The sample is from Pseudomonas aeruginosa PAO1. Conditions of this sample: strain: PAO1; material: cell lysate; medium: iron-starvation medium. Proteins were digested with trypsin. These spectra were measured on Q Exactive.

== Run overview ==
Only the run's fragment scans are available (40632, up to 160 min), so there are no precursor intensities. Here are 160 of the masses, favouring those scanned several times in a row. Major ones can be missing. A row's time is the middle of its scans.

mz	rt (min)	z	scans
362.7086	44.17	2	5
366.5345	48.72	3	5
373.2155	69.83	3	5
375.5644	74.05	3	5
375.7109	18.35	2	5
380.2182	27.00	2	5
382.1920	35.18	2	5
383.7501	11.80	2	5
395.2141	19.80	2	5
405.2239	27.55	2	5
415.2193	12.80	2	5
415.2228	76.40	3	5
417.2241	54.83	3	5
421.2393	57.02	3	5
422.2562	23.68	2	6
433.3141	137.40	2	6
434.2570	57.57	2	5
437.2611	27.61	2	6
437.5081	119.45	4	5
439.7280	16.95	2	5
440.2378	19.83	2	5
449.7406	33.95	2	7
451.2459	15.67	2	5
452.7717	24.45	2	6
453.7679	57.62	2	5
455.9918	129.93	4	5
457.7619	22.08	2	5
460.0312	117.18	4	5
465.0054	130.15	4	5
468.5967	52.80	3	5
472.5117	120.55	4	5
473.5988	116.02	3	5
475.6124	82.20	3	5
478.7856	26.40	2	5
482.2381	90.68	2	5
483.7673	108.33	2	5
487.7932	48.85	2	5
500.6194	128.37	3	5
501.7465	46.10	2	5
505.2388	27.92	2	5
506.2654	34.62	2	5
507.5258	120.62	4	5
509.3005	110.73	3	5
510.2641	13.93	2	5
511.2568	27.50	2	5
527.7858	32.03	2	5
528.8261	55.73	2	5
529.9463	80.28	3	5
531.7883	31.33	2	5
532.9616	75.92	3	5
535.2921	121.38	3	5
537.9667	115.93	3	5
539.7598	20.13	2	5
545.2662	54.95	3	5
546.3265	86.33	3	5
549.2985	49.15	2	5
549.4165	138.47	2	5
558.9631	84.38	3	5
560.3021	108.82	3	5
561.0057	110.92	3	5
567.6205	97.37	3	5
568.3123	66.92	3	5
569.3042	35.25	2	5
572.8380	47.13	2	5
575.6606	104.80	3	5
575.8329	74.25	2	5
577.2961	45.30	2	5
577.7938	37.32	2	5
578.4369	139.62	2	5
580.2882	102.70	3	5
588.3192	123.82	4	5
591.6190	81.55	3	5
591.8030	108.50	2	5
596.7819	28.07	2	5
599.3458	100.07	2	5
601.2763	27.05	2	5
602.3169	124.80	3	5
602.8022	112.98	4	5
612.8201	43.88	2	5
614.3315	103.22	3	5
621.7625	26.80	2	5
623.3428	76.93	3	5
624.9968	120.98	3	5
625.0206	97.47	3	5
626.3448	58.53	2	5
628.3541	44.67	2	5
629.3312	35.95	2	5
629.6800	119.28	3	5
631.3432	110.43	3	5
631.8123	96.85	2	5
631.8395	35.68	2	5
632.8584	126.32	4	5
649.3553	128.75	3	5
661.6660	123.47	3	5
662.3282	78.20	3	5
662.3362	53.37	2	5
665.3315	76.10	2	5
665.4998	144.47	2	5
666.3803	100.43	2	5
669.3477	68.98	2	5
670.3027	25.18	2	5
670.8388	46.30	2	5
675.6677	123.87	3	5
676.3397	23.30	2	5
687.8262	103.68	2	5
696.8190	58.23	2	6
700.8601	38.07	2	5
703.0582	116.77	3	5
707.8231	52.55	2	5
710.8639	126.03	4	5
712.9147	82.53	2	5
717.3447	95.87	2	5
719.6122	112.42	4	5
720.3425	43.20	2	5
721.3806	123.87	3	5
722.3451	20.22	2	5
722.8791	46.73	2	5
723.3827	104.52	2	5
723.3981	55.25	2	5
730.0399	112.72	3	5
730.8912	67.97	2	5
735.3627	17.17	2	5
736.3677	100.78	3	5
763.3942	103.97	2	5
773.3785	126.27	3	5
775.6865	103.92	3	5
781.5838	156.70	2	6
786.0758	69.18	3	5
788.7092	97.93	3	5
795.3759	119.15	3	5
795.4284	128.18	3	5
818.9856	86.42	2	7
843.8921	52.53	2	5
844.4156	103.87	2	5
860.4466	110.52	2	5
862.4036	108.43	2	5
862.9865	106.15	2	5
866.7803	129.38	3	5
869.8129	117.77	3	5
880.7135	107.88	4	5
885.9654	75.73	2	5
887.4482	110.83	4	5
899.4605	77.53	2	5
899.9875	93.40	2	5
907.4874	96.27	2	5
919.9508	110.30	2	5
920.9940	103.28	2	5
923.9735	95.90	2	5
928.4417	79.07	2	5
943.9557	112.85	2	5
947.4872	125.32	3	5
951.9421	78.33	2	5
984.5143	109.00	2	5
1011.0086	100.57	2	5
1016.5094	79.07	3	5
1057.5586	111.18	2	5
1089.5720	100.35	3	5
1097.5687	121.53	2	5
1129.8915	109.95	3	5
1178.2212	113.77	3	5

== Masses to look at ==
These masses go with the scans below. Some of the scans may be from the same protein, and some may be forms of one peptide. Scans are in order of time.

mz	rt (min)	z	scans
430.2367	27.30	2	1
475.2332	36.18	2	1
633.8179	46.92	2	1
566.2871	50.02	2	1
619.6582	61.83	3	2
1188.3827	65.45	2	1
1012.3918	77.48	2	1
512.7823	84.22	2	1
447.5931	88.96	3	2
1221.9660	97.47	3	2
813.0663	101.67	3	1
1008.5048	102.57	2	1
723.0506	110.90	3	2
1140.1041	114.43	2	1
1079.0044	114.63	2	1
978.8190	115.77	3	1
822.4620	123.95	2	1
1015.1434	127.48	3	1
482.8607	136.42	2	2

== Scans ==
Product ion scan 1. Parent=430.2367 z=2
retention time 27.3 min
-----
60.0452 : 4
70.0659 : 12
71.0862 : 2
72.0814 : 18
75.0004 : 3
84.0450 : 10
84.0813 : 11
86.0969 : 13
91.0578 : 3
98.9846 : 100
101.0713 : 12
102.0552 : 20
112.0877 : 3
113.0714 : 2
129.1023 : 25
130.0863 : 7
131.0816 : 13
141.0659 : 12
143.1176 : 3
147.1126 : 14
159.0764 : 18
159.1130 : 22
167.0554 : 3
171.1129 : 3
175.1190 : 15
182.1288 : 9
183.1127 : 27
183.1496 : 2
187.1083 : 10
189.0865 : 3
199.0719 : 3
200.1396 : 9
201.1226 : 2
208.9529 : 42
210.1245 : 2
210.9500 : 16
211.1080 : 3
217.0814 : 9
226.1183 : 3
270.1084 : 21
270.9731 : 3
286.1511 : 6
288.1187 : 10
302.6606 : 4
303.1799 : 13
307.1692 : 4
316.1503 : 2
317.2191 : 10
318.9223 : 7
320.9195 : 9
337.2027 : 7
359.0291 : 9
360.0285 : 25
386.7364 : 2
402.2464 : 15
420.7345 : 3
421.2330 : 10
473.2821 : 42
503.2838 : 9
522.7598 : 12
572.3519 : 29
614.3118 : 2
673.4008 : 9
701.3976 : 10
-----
Fragment ions:
- S immonium, 60.05
- V immonium, 72.08
- E-18 immonium, 84.05
- Q immonium, 101.07
- E immonium, 102.06
- R-17 immonium, 112.09
- a2, 131.08
- b2-18, 141.07
- b2, 159.08
- y1, 175.12
- b3-18, 270.11
- y2-17, 286.15
- b3, 288.12
- y2, 303.18
- int(SEV), 316.15
- y3, 402.25
- precursor-18^2, 421.23
- y4, 473.28
- y5, 572.35
- y6, 701.40
Best candidate: ASEVAVQR
Confidence: secure, 99%
From: DUF1329 domain-containing protein (PA3081, Q9HZC7)

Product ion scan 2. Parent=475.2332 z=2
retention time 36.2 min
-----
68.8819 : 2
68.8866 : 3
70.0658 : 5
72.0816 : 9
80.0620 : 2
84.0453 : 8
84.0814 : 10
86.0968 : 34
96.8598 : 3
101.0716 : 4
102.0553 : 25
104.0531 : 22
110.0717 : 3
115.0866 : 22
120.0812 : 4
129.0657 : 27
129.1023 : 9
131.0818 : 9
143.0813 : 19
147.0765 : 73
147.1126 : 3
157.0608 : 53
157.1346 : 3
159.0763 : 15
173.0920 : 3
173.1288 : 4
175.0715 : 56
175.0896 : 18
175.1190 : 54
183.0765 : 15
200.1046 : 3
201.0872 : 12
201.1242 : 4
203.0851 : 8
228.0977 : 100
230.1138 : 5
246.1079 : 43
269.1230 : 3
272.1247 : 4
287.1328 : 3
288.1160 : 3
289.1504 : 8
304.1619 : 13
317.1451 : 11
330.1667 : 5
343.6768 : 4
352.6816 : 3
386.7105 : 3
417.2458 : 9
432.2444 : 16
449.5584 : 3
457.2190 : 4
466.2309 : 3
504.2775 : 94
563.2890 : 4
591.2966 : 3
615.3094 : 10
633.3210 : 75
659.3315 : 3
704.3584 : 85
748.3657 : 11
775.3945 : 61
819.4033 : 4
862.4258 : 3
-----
Fragment ions:
- E-18 immonium, 84.05
- L/I immonium, 86.10
- E immonium, 102.06
- int(AA-28), 115.09
- int(SA-28), 131.08
- int(AA), 143.08
- a2, 147.08
- b2-18, 157.06
- int(SA), 159.08
- int(AE-28), 173.09
- int(SL-28), 173.13
- b2, 175.07
- y1, 175.12
- int(AE-18), 183.08
- int(AE), 201.09
- int(SL), 201.12
- b3-18, 228.10
- int(SAA), 230.11
- b3, 246.11
- int(AAE), 272.12
- y2-17, 287.13
- a4, 289.15
- y2, 304.16
- b4, 317.15
- int(ESL), 330.17
- y6-18^2, 343.68
- y6^2, 352.68
- y3, 417.25
- precursor-18^2, 466.23
- y4, 504.28
- y5-18, 615.31
- y5, 633.32
- y6, 704.36
- y7, 775.39
- y8, 862.43
Best candidate: SSAAESLER
Confidence: secure, 99%
From: MOSC domain-containing protein (PA3022, Q9HZI4)

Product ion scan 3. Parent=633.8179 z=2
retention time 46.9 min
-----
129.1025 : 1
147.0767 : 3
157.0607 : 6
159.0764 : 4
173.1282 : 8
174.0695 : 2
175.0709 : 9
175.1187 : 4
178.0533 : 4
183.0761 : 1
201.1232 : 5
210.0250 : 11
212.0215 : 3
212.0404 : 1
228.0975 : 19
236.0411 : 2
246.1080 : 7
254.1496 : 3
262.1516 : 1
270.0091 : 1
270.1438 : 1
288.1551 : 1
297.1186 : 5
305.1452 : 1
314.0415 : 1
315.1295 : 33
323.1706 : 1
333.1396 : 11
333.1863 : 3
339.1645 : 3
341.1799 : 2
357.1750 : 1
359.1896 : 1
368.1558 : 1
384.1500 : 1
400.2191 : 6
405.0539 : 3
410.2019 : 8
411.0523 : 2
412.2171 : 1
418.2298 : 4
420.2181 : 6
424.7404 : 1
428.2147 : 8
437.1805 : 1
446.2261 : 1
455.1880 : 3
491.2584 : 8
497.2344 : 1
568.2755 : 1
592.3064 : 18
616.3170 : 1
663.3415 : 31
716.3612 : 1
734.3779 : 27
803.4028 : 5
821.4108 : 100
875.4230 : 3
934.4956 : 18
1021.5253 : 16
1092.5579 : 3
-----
Fragment ions:
- a2, 147.08
- b2-18, 157.06
- int(SA), 159.08
- int(SI-28), 173.13
- b2, 175.07
- y1, 175.12
- int(SI), 201.12
- b3-18, 228.10
- b3, 246.11
- y2, 262.15
- int(SIS-18), 270.14
- int(SIS), 288.16
- a4, 305.15
- b4-18, 315.13
- y7-18^2, 323.17
- b4, 333.14
- y3, 333.19
- int(SASI), 359.19
- a5, 418.23
- y4, 420.22
- b5-18, 428.21
- b5, 446.23
- y5, 491.26
- y6, 592.31
- y7, 663.34
- y8-18, 716.36
- y8, 734.38
- y9-18, 803.40
- y9, 821.41
- y10, 934.50
- y11, 1021.53
- y12, 1092.56
Best candidate: SSASISAATASASR
Confidence: secure, 99%
From: Sulfate transport system permease protein CysW (cysW, Q9I6K9)

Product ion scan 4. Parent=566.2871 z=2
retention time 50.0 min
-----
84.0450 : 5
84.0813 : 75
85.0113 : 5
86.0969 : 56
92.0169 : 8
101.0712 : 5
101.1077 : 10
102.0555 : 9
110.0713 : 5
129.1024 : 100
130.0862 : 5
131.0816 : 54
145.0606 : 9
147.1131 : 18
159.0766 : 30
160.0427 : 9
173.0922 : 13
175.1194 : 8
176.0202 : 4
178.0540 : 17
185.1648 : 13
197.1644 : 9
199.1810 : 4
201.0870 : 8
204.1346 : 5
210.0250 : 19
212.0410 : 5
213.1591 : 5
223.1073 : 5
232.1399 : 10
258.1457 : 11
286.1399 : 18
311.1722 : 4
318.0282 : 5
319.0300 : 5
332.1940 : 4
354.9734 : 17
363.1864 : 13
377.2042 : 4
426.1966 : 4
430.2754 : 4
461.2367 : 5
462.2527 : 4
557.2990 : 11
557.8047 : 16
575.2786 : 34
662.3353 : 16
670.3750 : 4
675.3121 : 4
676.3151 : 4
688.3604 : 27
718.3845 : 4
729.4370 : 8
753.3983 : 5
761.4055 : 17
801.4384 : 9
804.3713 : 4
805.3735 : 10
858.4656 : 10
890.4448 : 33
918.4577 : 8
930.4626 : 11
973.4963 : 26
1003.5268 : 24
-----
Fragment ions: nothing assigned
Best candidate: none found
Part of the spectrum fits: KLEVAEVSEK, charge 2, m/z 566.32; its peaks: y1 147.11, y3 363.19, y4 462.25, y6 662.34, b6 670.38, y7 761.41, y8 890.44, y9 1003.53

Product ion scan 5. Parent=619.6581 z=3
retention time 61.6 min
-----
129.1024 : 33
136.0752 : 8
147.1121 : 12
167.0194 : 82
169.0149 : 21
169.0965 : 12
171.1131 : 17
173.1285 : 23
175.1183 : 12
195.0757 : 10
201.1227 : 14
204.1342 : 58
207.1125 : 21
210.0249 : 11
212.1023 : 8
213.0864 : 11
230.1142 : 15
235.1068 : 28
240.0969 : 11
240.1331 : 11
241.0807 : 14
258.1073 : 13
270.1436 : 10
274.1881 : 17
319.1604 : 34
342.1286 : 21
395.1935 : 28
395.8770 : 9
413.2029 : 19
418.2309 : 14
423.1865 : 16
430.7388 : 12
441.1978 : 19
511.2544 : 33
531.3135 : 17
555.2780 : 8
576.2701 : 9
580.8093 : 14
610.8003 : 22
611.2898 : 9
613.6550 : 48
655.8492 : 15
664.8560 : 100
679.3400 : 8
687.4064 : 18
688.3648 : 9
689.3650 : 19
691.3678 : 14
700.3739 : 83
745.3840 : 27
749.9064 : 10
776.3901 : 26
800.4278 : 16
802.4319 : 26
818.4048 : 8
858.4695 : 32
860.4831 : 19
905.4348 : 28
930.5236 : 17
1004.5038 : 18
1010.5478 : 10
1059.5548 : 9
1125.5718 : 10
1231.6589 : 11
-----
Fragment ions:
- y1-18, 129.10
- y1, 147.11
- b3, 212.10
- y7^2, 430.74
- b6, 511.25
- precursor-18^3, 613.66
- y12-18^2, 664.86
- y7, 860.48
- y9, 1059.55
- b12, 1125.57
Best candidate: GPGGEIISSAQQARDSRK
Confidence: uncertain, 40%
Other candidates: something else (uncertain, 60%)
From: Exodeoxyribonuclease 7 large subunit (A0A6C0L6B3), if the peptide is right

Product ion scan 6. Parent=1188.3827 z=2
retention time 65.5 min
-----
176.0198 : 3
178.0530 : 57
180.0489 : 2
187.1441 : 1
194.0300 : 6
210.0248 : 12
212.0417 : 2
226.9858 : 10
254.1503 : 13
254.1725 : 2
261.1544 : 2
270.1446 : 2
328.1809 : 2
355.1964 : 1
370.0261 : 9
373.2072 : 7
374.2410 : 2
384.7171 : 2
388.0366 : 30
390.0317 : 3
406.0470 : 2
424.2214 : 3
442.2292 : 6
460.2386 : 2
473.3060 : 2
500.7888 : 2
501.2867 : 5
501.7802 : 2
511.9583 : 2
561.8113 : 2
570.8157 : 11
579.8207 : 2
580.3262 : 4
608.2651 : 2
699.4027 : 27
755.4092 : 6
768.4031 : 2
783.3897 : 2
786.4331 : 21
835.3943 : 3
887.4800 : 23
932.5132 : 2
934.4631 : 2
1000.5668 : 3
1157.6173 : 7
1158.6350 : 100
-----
Fragment ions: nothing assigned
Best candidate: unidentified

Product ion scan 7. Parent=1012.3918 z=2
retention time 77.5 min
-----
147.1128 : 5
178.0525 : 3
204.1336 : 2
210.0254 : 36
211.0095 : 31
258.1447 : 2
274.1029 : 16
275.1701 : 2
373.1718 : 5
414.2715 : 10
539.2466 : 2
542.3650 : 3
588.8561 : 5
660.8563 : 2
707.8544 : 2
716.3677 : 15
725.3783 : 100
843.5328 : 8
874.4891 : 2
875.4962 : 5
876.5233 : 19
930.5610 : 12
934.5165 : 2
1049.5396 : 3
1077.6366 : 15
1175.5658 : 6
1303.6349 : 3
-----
Fragment ions: nothing assigned
Best candidate: no confident match

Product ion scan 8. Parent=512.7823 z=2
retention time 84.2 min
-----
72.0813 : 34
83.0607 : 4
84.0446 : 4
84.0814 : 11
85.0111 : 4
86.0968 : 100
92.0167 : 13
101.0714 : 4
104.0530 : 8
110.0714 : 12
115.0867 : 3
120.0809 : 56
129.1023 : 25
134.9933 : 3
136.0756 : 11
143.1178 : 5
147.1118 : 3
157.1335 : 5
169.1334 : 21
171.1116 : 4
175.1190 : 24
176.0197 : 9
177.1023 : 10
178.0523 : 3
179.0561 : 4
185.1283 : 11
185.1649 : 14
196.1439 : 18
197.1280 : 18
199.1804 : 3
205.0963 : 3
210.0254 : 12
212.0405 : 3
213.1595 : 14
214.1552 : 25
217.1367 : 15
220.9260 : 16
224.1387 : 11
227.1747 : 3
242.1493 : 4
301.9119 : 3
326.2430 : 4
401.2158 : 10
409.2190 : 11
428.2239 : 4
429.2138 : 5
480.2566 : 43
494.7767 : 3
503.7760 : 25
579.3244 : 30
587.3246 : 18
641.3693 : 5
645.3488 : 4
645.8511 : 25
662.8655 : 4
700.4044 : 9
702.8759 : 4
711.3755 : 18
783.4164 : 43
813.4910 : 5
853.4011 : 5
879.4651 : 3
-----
Fragment ions:
- V immonium, 72.08
- Q-17 immonium, 84.04
- L/I immonium, 86.10
- a1, 101.07
- F immonium, 120.08
- Y immonium, 136.08
- int(LG-28), 143.12
- int(LG), 171.11
- y1, 175.12
- int(GF-28), 177.10
- int(GF), 205.10
- a2, 214.16
- b2-18, 224.14
- b2, 242.15
- y3, 409.22
- b4-17, 429.21
- y4, 480.26
- precursor-18^2, 503.78
- y5, 579.32
- y7, 783.42
- y8-17, 879.47
Best candidate: QLGFVAAYR
Confidence: secure, 98%
From: Type VI secretion system lipoprotein TssJ (PA0080, Q9I752)

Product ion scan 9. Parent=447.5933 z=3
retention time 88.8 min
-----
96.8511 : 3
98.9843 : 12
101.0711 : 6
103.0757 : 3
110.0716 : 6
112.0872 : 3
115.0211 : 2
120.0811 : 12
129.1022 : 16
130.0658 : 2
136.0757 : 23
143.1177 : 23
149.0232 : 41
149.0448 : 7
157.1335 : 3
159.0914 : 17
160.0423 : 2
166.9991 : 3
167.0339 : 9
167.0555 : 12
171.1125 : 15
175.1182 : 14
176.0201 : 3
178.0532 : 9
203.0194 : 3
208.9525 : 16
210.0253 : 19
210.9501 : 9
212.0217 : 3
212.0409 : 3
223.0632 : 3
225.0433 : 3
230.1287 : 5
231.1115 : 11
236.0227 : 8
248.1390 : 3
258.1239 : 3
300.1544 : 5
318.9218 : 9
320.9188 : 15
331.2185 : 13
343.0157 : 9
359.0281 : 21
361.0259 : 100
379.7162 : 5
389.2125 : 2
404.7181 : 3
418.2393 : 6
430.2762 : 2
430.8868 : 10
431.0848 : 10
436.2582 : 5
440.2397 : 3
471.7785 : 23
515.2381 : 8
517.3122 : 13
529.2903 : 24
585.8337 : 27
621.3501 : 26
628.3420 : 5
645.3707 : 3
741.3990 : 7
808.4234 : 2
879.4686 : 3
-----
Fragment ions:
- R-17 immonium, 112.09
- a2, 143.12
- b2, 171.11
- y1, 175.12
- int(ALD), 300.15
- y2, 331.22
- y7^2, 379.72
- y8^2, 436.26
- y9^2, 471.78
- y10^2, 529.29
- y11^2, 585.83
- y12^2, 621.35
- y7-17, 741.40
Best candidate: VALDALGVVGDRR
Confidence: secure, 99%
From: MOSC domain-containing protein (PA3022, Q9HZI4)
Likely also present: QFWAYQVDRK, charge 3, m/z 447.56; its peaks: y3 418.24, y4 517.31, y5 645.37, y7 879.47

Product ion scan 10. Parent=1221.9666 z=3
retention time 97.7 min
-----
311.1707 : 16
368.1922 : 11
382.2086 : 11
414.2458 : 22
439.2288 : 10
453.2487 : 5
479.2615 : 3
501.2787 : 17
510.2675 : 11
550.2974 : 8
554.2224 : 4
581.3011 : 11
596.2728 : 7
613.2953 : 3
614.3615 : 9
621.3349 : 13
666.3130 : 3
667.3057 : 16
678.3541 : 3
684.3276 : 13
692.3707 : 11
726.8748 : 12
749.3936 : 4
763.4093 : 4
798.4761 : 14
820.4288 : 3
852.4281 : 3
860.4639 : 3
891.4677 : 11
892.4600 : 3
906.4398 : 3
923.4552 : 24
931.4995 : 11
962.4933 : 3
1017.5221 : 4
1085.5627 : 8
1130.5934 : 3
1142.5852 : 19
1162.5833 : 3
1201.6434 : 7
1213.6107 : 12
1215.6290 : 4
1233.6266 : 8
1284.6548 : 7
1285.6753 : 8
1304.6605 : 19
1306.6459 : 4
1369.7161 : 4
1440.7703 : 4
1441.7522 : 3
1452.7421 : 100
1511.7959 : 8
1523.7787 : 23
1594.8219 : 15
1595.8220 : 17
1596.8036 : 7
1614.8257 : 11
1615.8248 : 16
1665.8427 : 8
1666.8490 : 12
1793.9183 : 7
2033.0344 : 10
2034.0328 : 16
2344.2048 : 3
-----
Fragment ions:
- y5^2, 311.17
- b10-17^2, 613.30
- y5, 621.33
- y6, 678.35
- y14^2, 726.87
- y7, 749.39
- y8, 820.43
- y23-18^2, 1201.64
- precursor-17^3, 1215.63
- y14, 1452.74
- y15, 1523.78
- y31-17^2, 1665.84
Best candidate: QWFDLQ[+0.9840]RGLPPPGGFWRVAVVAPHEAAGLADFR as its M+2 isotope
Confidence: outside chance, 20%
Other candidates: QWFDLQRGLPPPGGFWRVAVVAPHEAAGLADFR as its M+3 isotope (outside chance, 15%); Q[+0.9840]WFDLQRGLPPPGGFWRVAVVAPHEAAGLADFR as its M+2 isotope (outside chance, 10%); something else (uncertain, 55%)
The extra dalton could be deamidation or an isotope peak.
From: Exodeoxyribonuclease 7 large subunit (A0A6C0L6B3), if the peptide is right

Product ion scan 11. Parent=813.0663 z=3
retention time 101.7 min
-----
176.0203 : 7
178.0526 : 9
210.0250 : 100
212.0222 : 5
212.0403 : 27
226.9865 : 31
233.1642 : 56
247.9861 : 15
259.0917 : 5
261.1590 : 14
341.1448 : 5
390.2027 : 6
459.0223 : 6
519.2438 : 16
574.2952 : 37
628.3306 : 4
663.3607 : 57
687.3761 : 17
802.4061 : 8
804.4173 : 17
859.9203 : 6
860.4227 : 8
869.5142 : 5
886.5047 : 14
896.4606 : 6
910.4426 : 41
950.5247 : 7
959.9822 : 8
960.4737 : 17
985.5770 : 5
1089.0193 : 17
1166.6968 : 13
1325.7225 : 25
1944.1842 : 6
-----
Fragment ions:
- a2, 233.16
- int(EE), 259.09
- b2, 261.16
- int(DPQ), 341.14
- b3, 390.20
- b4, 519.24
- y5, 574.30
- y12^2, 663.36
- y6, 687.38
- y14^2, 802.41
- y15^2, 859.92
- y15^2 iso1, 860.42
- y8, 886.50
- y16^2, 910.44
- y17^2, 959.98
- y9, 985.58
- y19^2, 1089.02
- y12, 1325.72
Best candidate: FIEEVTDYDPQDVAKLPQSSR
Confidence: secure, 99%
From: Class I SAM-dependent methyltransferase (PA1860, Q9I2N5)

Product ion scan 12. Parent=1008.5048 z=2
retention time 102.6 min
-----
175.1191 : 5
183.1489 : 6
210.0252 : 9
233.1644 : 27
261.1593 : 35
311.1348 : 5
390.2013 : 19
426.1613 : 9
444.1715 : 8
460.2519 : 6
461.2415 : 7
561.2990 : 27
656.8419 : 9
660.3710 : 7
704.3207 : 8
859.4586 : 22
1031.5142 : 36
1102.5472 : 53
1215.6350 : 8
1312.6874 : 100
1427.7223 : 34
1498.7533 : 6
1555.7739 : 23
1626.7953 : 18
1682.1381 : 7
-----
Fragment ions:
- y1, 175.12
- a2, 233.16
- b2, 261.16
- b3, 390.20
- y4, 460.25
- b4, 461.24
- y5, 561.30
- y13^2, 656.84
- y6, 660.37
- b7, 704.32
- y8, 859.46
- y10, 1031.51
- y11, 1102.55
- y12, 1215.64
- y13, 1312.69
- y14, 1427.72
- y15, 1498.75
- y16, 1555.77
- y17, 1626.80
Best candidate: FLEAGADPIAGDQAVTGIDR
Confidence: secure, 99%
From: Methyl-accepting chemotaxis protein CtpH (ctpH, G3XDA3)

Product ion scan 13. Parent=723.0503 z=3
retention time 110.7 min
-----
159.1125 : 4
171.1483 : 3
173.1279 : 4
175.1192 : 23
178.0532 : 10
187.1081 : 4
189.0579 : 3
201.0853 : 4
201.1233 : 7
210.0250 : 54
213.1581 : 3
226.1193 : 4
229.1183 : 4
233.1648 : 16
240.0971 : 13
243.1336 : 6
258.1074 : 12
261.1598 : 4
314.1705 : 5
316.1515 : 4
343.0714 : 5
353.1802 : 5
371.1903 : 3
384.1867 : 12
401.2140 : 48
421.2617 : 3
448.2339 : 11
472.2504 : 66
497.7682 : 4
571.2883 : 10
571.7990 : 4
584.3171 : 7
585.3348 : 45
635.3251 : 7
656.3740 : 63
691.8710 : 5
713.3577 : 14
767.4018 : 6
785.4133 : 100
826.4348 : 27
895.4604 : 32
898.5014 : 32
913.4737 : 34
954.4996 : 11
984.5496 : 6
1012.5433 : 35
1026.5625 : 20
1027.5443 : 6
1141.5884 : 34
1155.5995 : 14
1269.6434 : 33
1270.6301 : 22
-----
Fragment ions:
- int(SV-28), 159.11
- a2, 171.15
- int(LS-28), 173.13
- y1, 175.12
- int(SV), 187.11
- int(EA), 201.09
- int(LS), 201.12
- int(VE), 229.12
- int(EQ-18), 240.10
- int(EL), 243.13
- int(EQ), 258.11
- int(IEA), 314.17
- int(SVE), 316.15
- int(EQI-18), 353.18
- int(EQI), 371.19
- y3-17, 384.19
- y3, 401.21
- b8-18^2, 448.23
- y4, 472.25
- b9-18^2, 497.77
- b10^2, 571.29
- b5, 584.32
- y5, 585.33
- b11^2, 635.33
- y6, 656.37
- b12^2, 691.87
- b6, 713.36
- y7-18, 767.40
- y7, 785.41
- b7, 826.43
- b8-18, 895.46
- y8, 898.50
- b8, 913.47
- a9, 984.55
- b9, 1012.54
- y9, 1026.56
- b10, 1141.59
- y10, 1155.60
- b11, 1269.64
Best candidate: VVRNDELSVEQIEALAPER
Confidence: secure, 99%
From: Anthranilate synthase component 2 (trpG, P20576)

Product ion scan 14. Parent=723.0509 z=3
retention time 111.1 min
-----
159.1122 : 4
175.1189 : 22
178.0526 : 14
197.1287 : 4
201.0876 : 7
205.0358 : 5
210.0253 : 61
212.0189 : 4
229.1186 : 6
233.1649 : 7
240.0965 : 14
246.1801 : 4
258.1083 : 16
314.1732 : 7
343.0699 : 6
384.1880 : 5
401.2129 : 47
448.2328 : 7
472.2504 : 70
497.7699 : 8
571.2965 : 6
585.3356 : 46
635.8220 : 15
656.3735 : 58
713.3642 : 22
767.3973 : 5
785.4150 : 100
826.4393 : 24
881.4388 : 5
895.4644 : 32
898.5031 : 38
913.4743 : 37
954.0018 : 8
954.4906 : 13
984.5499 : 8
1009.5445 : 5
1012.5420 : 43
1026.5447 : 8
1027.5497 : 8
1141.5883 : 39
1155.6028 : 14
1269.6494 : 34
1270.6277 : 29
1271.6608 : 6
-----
Same precursor as scan 13 and at about the same time. Shared peaks include that scan's y3, y4, y5, y6, y7, y8, y9 and y10.
Fragment ions:
- y1, 175.12
- int(EA), 201.09
- int(VE), 229.12
- int(EQ-18), 240.10
- int(EQ), 258.11
- int(IEA), 314.17
- y3-17, 384.19
- y3, 401.21
- b8-18^2, 448.23
- y4, 472.25
- b9-18^2, 497.77
- b10^2, 571.30
- y5, 585.34
- y6, 656.37
- b6, 713.36
- y7-18, 767.40
- y7, 785.42
- b7, 826.44
- b8-18, 895.46
- y8, 898.50
- b8, 913.47
- a9, 984.55
- y9-17, 1009.54
- b9, 1012.54
- y9, 1026.54
- y9 iso1, 1027.55
- b10, 1141.59
- y10, 1155.60
- b11, 1269.65
Best candidate: VVRNDELSVEQIEALAPER
Confidence: secure, 99%
From: Anthranilate synthase component 2 (trpG, P20576)

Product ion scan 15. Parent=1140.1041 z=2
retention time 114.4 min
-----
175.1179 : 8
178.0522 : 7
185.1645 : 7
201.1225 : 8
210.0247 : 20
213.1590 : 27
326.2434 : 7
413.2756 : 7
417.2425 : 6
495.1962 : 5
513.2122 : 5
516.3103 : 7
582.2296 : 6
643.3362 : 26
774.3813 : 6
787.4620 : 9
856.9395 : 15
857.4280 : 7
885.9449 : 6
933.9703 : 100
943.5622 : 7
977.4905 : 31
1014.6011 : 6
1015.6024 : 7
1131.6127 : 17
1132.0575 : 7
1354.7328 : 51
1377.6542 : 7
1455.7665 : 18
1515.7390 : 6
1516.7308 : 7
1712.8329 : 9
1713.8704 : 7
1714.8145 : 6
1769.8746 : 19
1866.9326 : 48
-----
Fragment ions:
- y1, 175.12
- a2, 185.16
- int(LS), 201.12
- b2, 213.16
- b3, 326.24
- b4, 413.28
- y3, 417.24
- int(PGPC[+57.0215]T), 513.21
- y4, 516.31
- y7, 787.46
- y16^2, 856.94
- y18^2, 933.97
- y9, 943.56
- y19^2, 977.49
- y10, 1014.60
- precursor-17^2, 1131.61
- y13, 1354.73
- y14, 1455.77
- y16, 1712.83
- y17, 1769.87
- y18, 1866.93
Best candidate: IVLSPGPC[+57.0215]TPNEAGVSLAVIER
Confidence: secure, 99%
From: Anthranilate synthase component 2 (trpG, P20576)

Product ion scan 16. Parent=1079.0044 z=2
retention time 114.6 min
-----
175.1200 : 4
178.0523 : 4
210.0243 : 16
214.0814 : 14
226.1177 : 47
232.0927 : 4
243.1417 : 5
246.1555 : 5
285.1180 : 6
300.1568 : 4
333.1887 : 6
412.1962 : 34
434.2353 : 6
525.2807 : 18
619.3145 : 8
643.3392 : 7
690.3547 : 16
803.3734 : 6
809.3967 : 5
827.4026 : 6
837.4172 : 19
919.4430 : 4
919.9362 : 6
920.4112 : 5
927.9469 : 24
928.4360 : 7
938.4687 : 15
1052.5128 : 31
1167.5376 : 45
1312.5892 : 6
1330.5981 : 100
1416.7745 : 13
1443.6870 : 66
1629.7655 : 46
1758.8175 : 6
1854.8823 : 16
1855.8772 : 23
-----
Fragment ions:
- y1, 175.12
- b3-18, 214.08
- int(PQ), 226.12
- b3, 232.09
- y2, 246.16
- b4-18, 285.12
- y3, 333.19
- int(PQW), 412.20
- y4, 434.24
- int(PQWL), 525.28
- y6, 619.31
- y7, 690.35
- int(PQWLYD), 803.37
- b8-18, 809.40
- b8, 827.40
- y8, 837.42
- y16^2, 927.95
- y9, 938.47
- y10, 1052.51
- y11, 1167.54
- y12-18, 1312.59
- y12, 1330.60
- y13, 1443.69
- y14, 1629.77
- y16, 1854.88
- y16 iso1, 1855.88
Best candidate: SGSAPQWLYDNTFANATSAR
Confidence: secure, 99%
From: DUF1329 domain-containing protein (PA3081, Q9HZC7)

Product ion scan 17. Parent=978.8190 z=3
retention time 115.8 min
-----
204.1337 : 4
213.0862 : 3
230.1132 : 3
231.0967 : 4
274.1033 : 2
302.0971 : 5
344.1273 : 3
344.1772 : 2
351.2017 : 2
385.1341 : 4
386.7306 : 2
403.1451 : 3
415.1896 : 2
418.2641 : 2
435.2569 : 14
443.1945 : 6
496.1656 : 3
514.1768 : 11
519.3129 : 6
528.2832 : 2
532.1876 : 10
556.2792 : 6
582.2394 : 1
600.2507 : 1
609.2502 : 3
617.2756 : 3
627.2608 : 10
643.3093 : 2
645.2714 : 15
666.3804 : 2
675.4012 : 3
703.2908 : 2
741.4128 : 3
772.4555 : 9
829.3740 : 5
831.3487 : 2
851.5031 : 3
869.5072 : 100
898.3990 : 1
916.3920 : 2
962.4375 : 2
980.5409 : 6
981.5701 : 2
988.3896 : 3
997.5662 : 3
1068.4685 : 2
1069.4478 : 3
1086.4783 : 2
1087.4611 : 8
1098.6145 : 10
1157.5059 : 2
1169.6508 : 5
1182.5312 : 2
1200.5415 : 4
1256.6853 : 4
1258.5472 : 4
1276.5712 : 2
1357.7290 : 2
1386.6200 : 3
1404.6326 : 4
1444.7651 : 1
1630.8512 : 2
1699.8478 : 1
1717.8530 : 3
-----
Fragment ions: nothing assigned
Best candidate: no confident match

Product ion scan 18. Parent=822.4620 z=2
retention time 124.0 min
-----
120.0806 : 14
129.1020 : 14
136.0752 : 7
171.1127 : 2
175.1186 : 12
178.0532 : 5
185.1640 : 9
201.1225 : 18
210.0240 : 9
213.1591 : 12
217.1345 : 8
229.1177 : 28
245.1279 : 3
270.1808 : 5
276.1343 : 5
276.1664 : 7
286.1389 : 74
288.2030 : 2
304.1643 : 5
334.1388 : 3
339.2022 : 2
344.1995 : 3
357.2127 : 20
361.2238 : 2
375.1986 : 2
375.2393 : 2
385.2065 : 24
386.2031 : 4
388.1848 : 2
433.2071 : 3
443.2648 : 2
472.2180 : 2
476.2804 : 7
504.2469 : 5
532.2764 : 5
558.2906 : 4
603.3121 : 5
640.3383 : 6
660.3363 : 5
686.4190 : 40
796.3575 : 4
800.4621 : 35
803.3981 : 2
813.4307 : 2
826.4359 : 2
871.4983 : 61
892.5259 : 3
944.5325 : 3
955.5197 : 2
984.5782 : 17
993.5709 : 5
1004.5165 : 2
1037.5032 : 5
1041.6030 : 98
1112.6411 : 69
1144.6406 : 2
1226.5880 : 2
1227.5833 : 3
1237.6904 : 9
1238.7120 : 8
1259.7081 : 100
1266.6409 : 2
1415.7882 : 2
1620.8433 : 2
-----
Fragment ions:
- F immonium, 120.08
- int(LG), 171.11
- y1, 175.12
- a2, 201.12
- b2, 229.12
- int(LGV), 270.18
- int(FAG), 276.13
- y2, 276.17
- b3, 286.14
- int(GVF), 304.16
- a4, 357.21
- b4, 385.21
- y4, 476.28
- b5, 532.28
- b6, 603.31
- b7, 660.34
- y6, 686.42
- y7, 800.46
- y8, 871.50
- y9, 984.58
- y10, 1041.60
- y11, 1112.64
- y12, 1259.71
- y14, 1415.79
Best candidate: DLGVFAGLANPLTVTR
Confidence: secure, 99%
From: Anthranilate synthase component 2 (trpG, P20576)

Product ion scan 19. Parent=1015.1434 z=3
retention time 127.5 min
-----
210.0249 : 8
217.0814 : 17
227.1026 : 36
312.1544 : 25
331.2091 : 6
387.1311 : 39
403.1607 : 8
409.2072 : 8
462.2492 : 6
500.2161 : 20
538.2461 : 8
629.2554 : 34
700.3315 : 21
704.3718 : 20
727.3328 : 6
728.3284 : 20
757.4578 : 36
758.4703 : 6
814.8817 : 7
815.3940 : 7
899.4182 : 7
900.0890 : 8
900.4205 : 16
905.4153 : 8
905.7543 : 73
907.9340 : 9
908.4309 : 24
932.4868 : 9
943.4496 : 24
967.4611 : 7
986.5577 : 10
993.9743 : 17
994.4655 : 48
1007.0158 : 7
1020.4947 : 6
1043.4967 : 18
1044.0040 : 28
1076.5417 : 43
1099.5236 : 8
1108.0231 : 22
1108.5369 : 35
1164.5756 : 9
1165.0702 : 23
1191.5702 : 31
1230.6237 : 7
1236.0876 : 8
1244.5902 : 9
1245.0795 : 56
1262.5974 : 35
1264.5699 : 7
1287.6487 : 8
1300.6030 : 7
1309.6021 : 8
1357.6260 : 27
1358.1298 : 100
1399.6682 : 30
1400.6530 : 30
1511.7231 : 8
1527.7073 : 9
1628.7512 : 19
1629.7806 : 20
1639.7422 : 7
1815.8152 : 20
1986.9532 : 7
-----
Fragment ions:
- b2, 217.08
- b3-18, 312.15
- y3, 331.21
- int(PEC[+57.0215]), 387.13
- b4-18, 409.21
- y4, 462.25
- int(LPEC[+57.0215]), 500.22
- b5-18, 538.25
- int(PEC[+57.0215]LE), 629.26
- y13^2, 700.33
- y6, 704.37
- int(PEC[+57.0215]LEV), 728.33
- y15^2, 814.88
- y16-17^2, 899.42
- y16^2, 907.93
- y8, 932.49
- y17^2, 943.45
- y18^2, 993.97
- y19^2, 1043.50
- y19^2 iso1, 1044.00
- y10, 1076.54
- y20-17^2, 1099.52
- y20^2, 1108.02
- y21^2, 1164.58
- y21^2 iso1, 1165.07
- y11, 1191.57
- y22-17^2, 1236.09
- y22^2, 1244.59
- y12, 1262.60
- y23-17^2, 1300.60
- y24^2, 1357.63
- y13, 1399.67
- y14, 1527.71
- y15, 1628.75
- y18, 1986.95
Best candidate: ESLPEC[+57.0215]LEVTAWTQHADGSLDEIMGVR
Confidence: secure, 99%
From: Anthranilate synthase component 2 (trpG, P20576)

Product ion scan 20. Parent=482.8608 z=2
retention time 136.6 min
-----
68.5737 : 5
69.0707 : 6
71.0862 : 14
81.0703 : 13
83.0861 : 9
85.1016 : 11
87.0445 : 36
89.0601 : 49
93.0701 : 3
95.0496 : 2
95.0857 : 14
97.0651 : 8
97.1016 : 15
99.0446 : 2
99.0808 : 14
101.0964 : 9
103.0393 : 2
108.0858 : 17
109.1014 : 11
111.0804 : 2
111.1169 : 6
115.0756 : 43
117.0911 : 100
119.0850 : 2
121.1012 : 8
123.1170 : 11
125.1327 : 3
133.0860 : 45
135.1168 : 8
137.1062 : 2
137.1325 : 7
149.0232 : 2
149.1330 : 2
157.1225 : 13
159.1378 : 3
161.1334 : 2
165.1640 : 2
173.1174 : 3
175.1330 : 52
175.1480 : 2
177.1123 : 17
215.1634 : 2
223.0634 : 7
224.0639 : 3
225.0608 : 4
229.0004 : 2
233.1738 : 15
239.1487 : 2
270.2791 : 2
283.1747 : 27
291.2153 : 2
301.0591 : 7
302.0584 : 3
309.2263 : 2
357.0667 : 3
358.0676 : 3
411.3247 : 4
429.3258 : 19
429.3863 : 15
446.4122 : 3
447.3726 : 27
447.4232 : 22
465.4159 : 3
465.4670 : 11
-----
Fragment ions: nothing assigned
Best candidate: none found

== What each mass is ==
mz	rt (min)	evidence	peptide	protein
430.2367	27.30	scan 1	ASEVAVQR	DUF1329 domain-containing protein (Q9HZC7)
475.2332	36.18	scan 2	SSAAESLER	MOSC domain-containing protein (Q9HZI4)
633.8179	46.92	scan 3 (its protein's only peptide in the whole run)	SSASISAATASASR	cysW (rests on one peptide)
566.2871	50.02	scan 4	unknown	-
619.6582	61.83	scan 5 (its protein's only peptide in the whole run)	GPGGEIISSAQQARDSRK (only a guess)	Exodeoxyribonuclease 7 large subunit (A0A6C0L6B3), if the peptide is right (rests on one peptide)
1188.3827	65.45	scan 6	unknown	-
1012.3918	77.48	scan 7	unknown	-
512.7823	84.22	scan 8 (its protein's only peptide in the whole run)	QLGFVAAYR	Type VI secretion system lipoprotein TssJ (Q9I752) (rests on one peptide)
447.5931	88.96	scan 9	VALDALGVVGDRR	MOSC domain-containing protein (Q9HZI4)
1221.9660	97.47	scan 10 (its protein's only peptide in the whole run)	QWFDLQ[+0.9840]RGLPPPGGFWRVAVVAPHEAAGLADFR as its M+2 isotope (only a guess)	Exodeoxyribonuclease 7 large subunit (A0A6C0L6B3), if the peptide is right (rests on one peptide)
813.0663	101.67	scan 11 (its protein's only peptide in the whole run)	FIEEVTDYDPQDVAKLPQSSR	Class I SAM-dependent methyltransferase (Q9I2N5) (rests on one peptide)
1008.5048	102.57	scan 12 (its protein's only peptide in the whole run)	FLEAGADPIAGDQAVTGIDR	ctpH (rests on one peptide)
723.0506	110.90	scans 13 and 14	VVRNDELSVEQIEALAPER	trpG
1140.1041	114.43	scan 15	IVLSPGPC[+57.0215]TPNEAGVSLAVIER	trpG
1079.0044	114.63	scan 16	SGSAPQWLYDNTFANATSAR	DUF1329 domain-containing protein (Q9HZC7)
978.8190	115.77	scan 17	unknown	-
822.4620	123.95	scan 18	DLGVFAGLANPLTVTR	trpG
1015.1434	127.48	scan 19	ESLPEC[+57.0215]LEVTAWTQHADGSLDEIMGVR	trpG
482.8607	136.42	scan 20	unknown	-

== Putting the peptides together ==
- Scans 1 and 16: 2 peptides of DUF1329 domain-containing protein (PA3081, Q9HZC7). These scans cover residues 122-141 and 184-191 of its 455 residues.
- Scans 2 and 9: 2 peptides of MOSC domain-containing protein (PA3022, Q9HZI4). These scans cover residues 14-35 of its 268 residues.
- Scans 13, 14, 15, 18 and 19: 4 peptides of Anthranilate synthase component 2 (trpG, P20576). These scans cover residues 28-68, 111-126 and 135-161 of its 201 residues.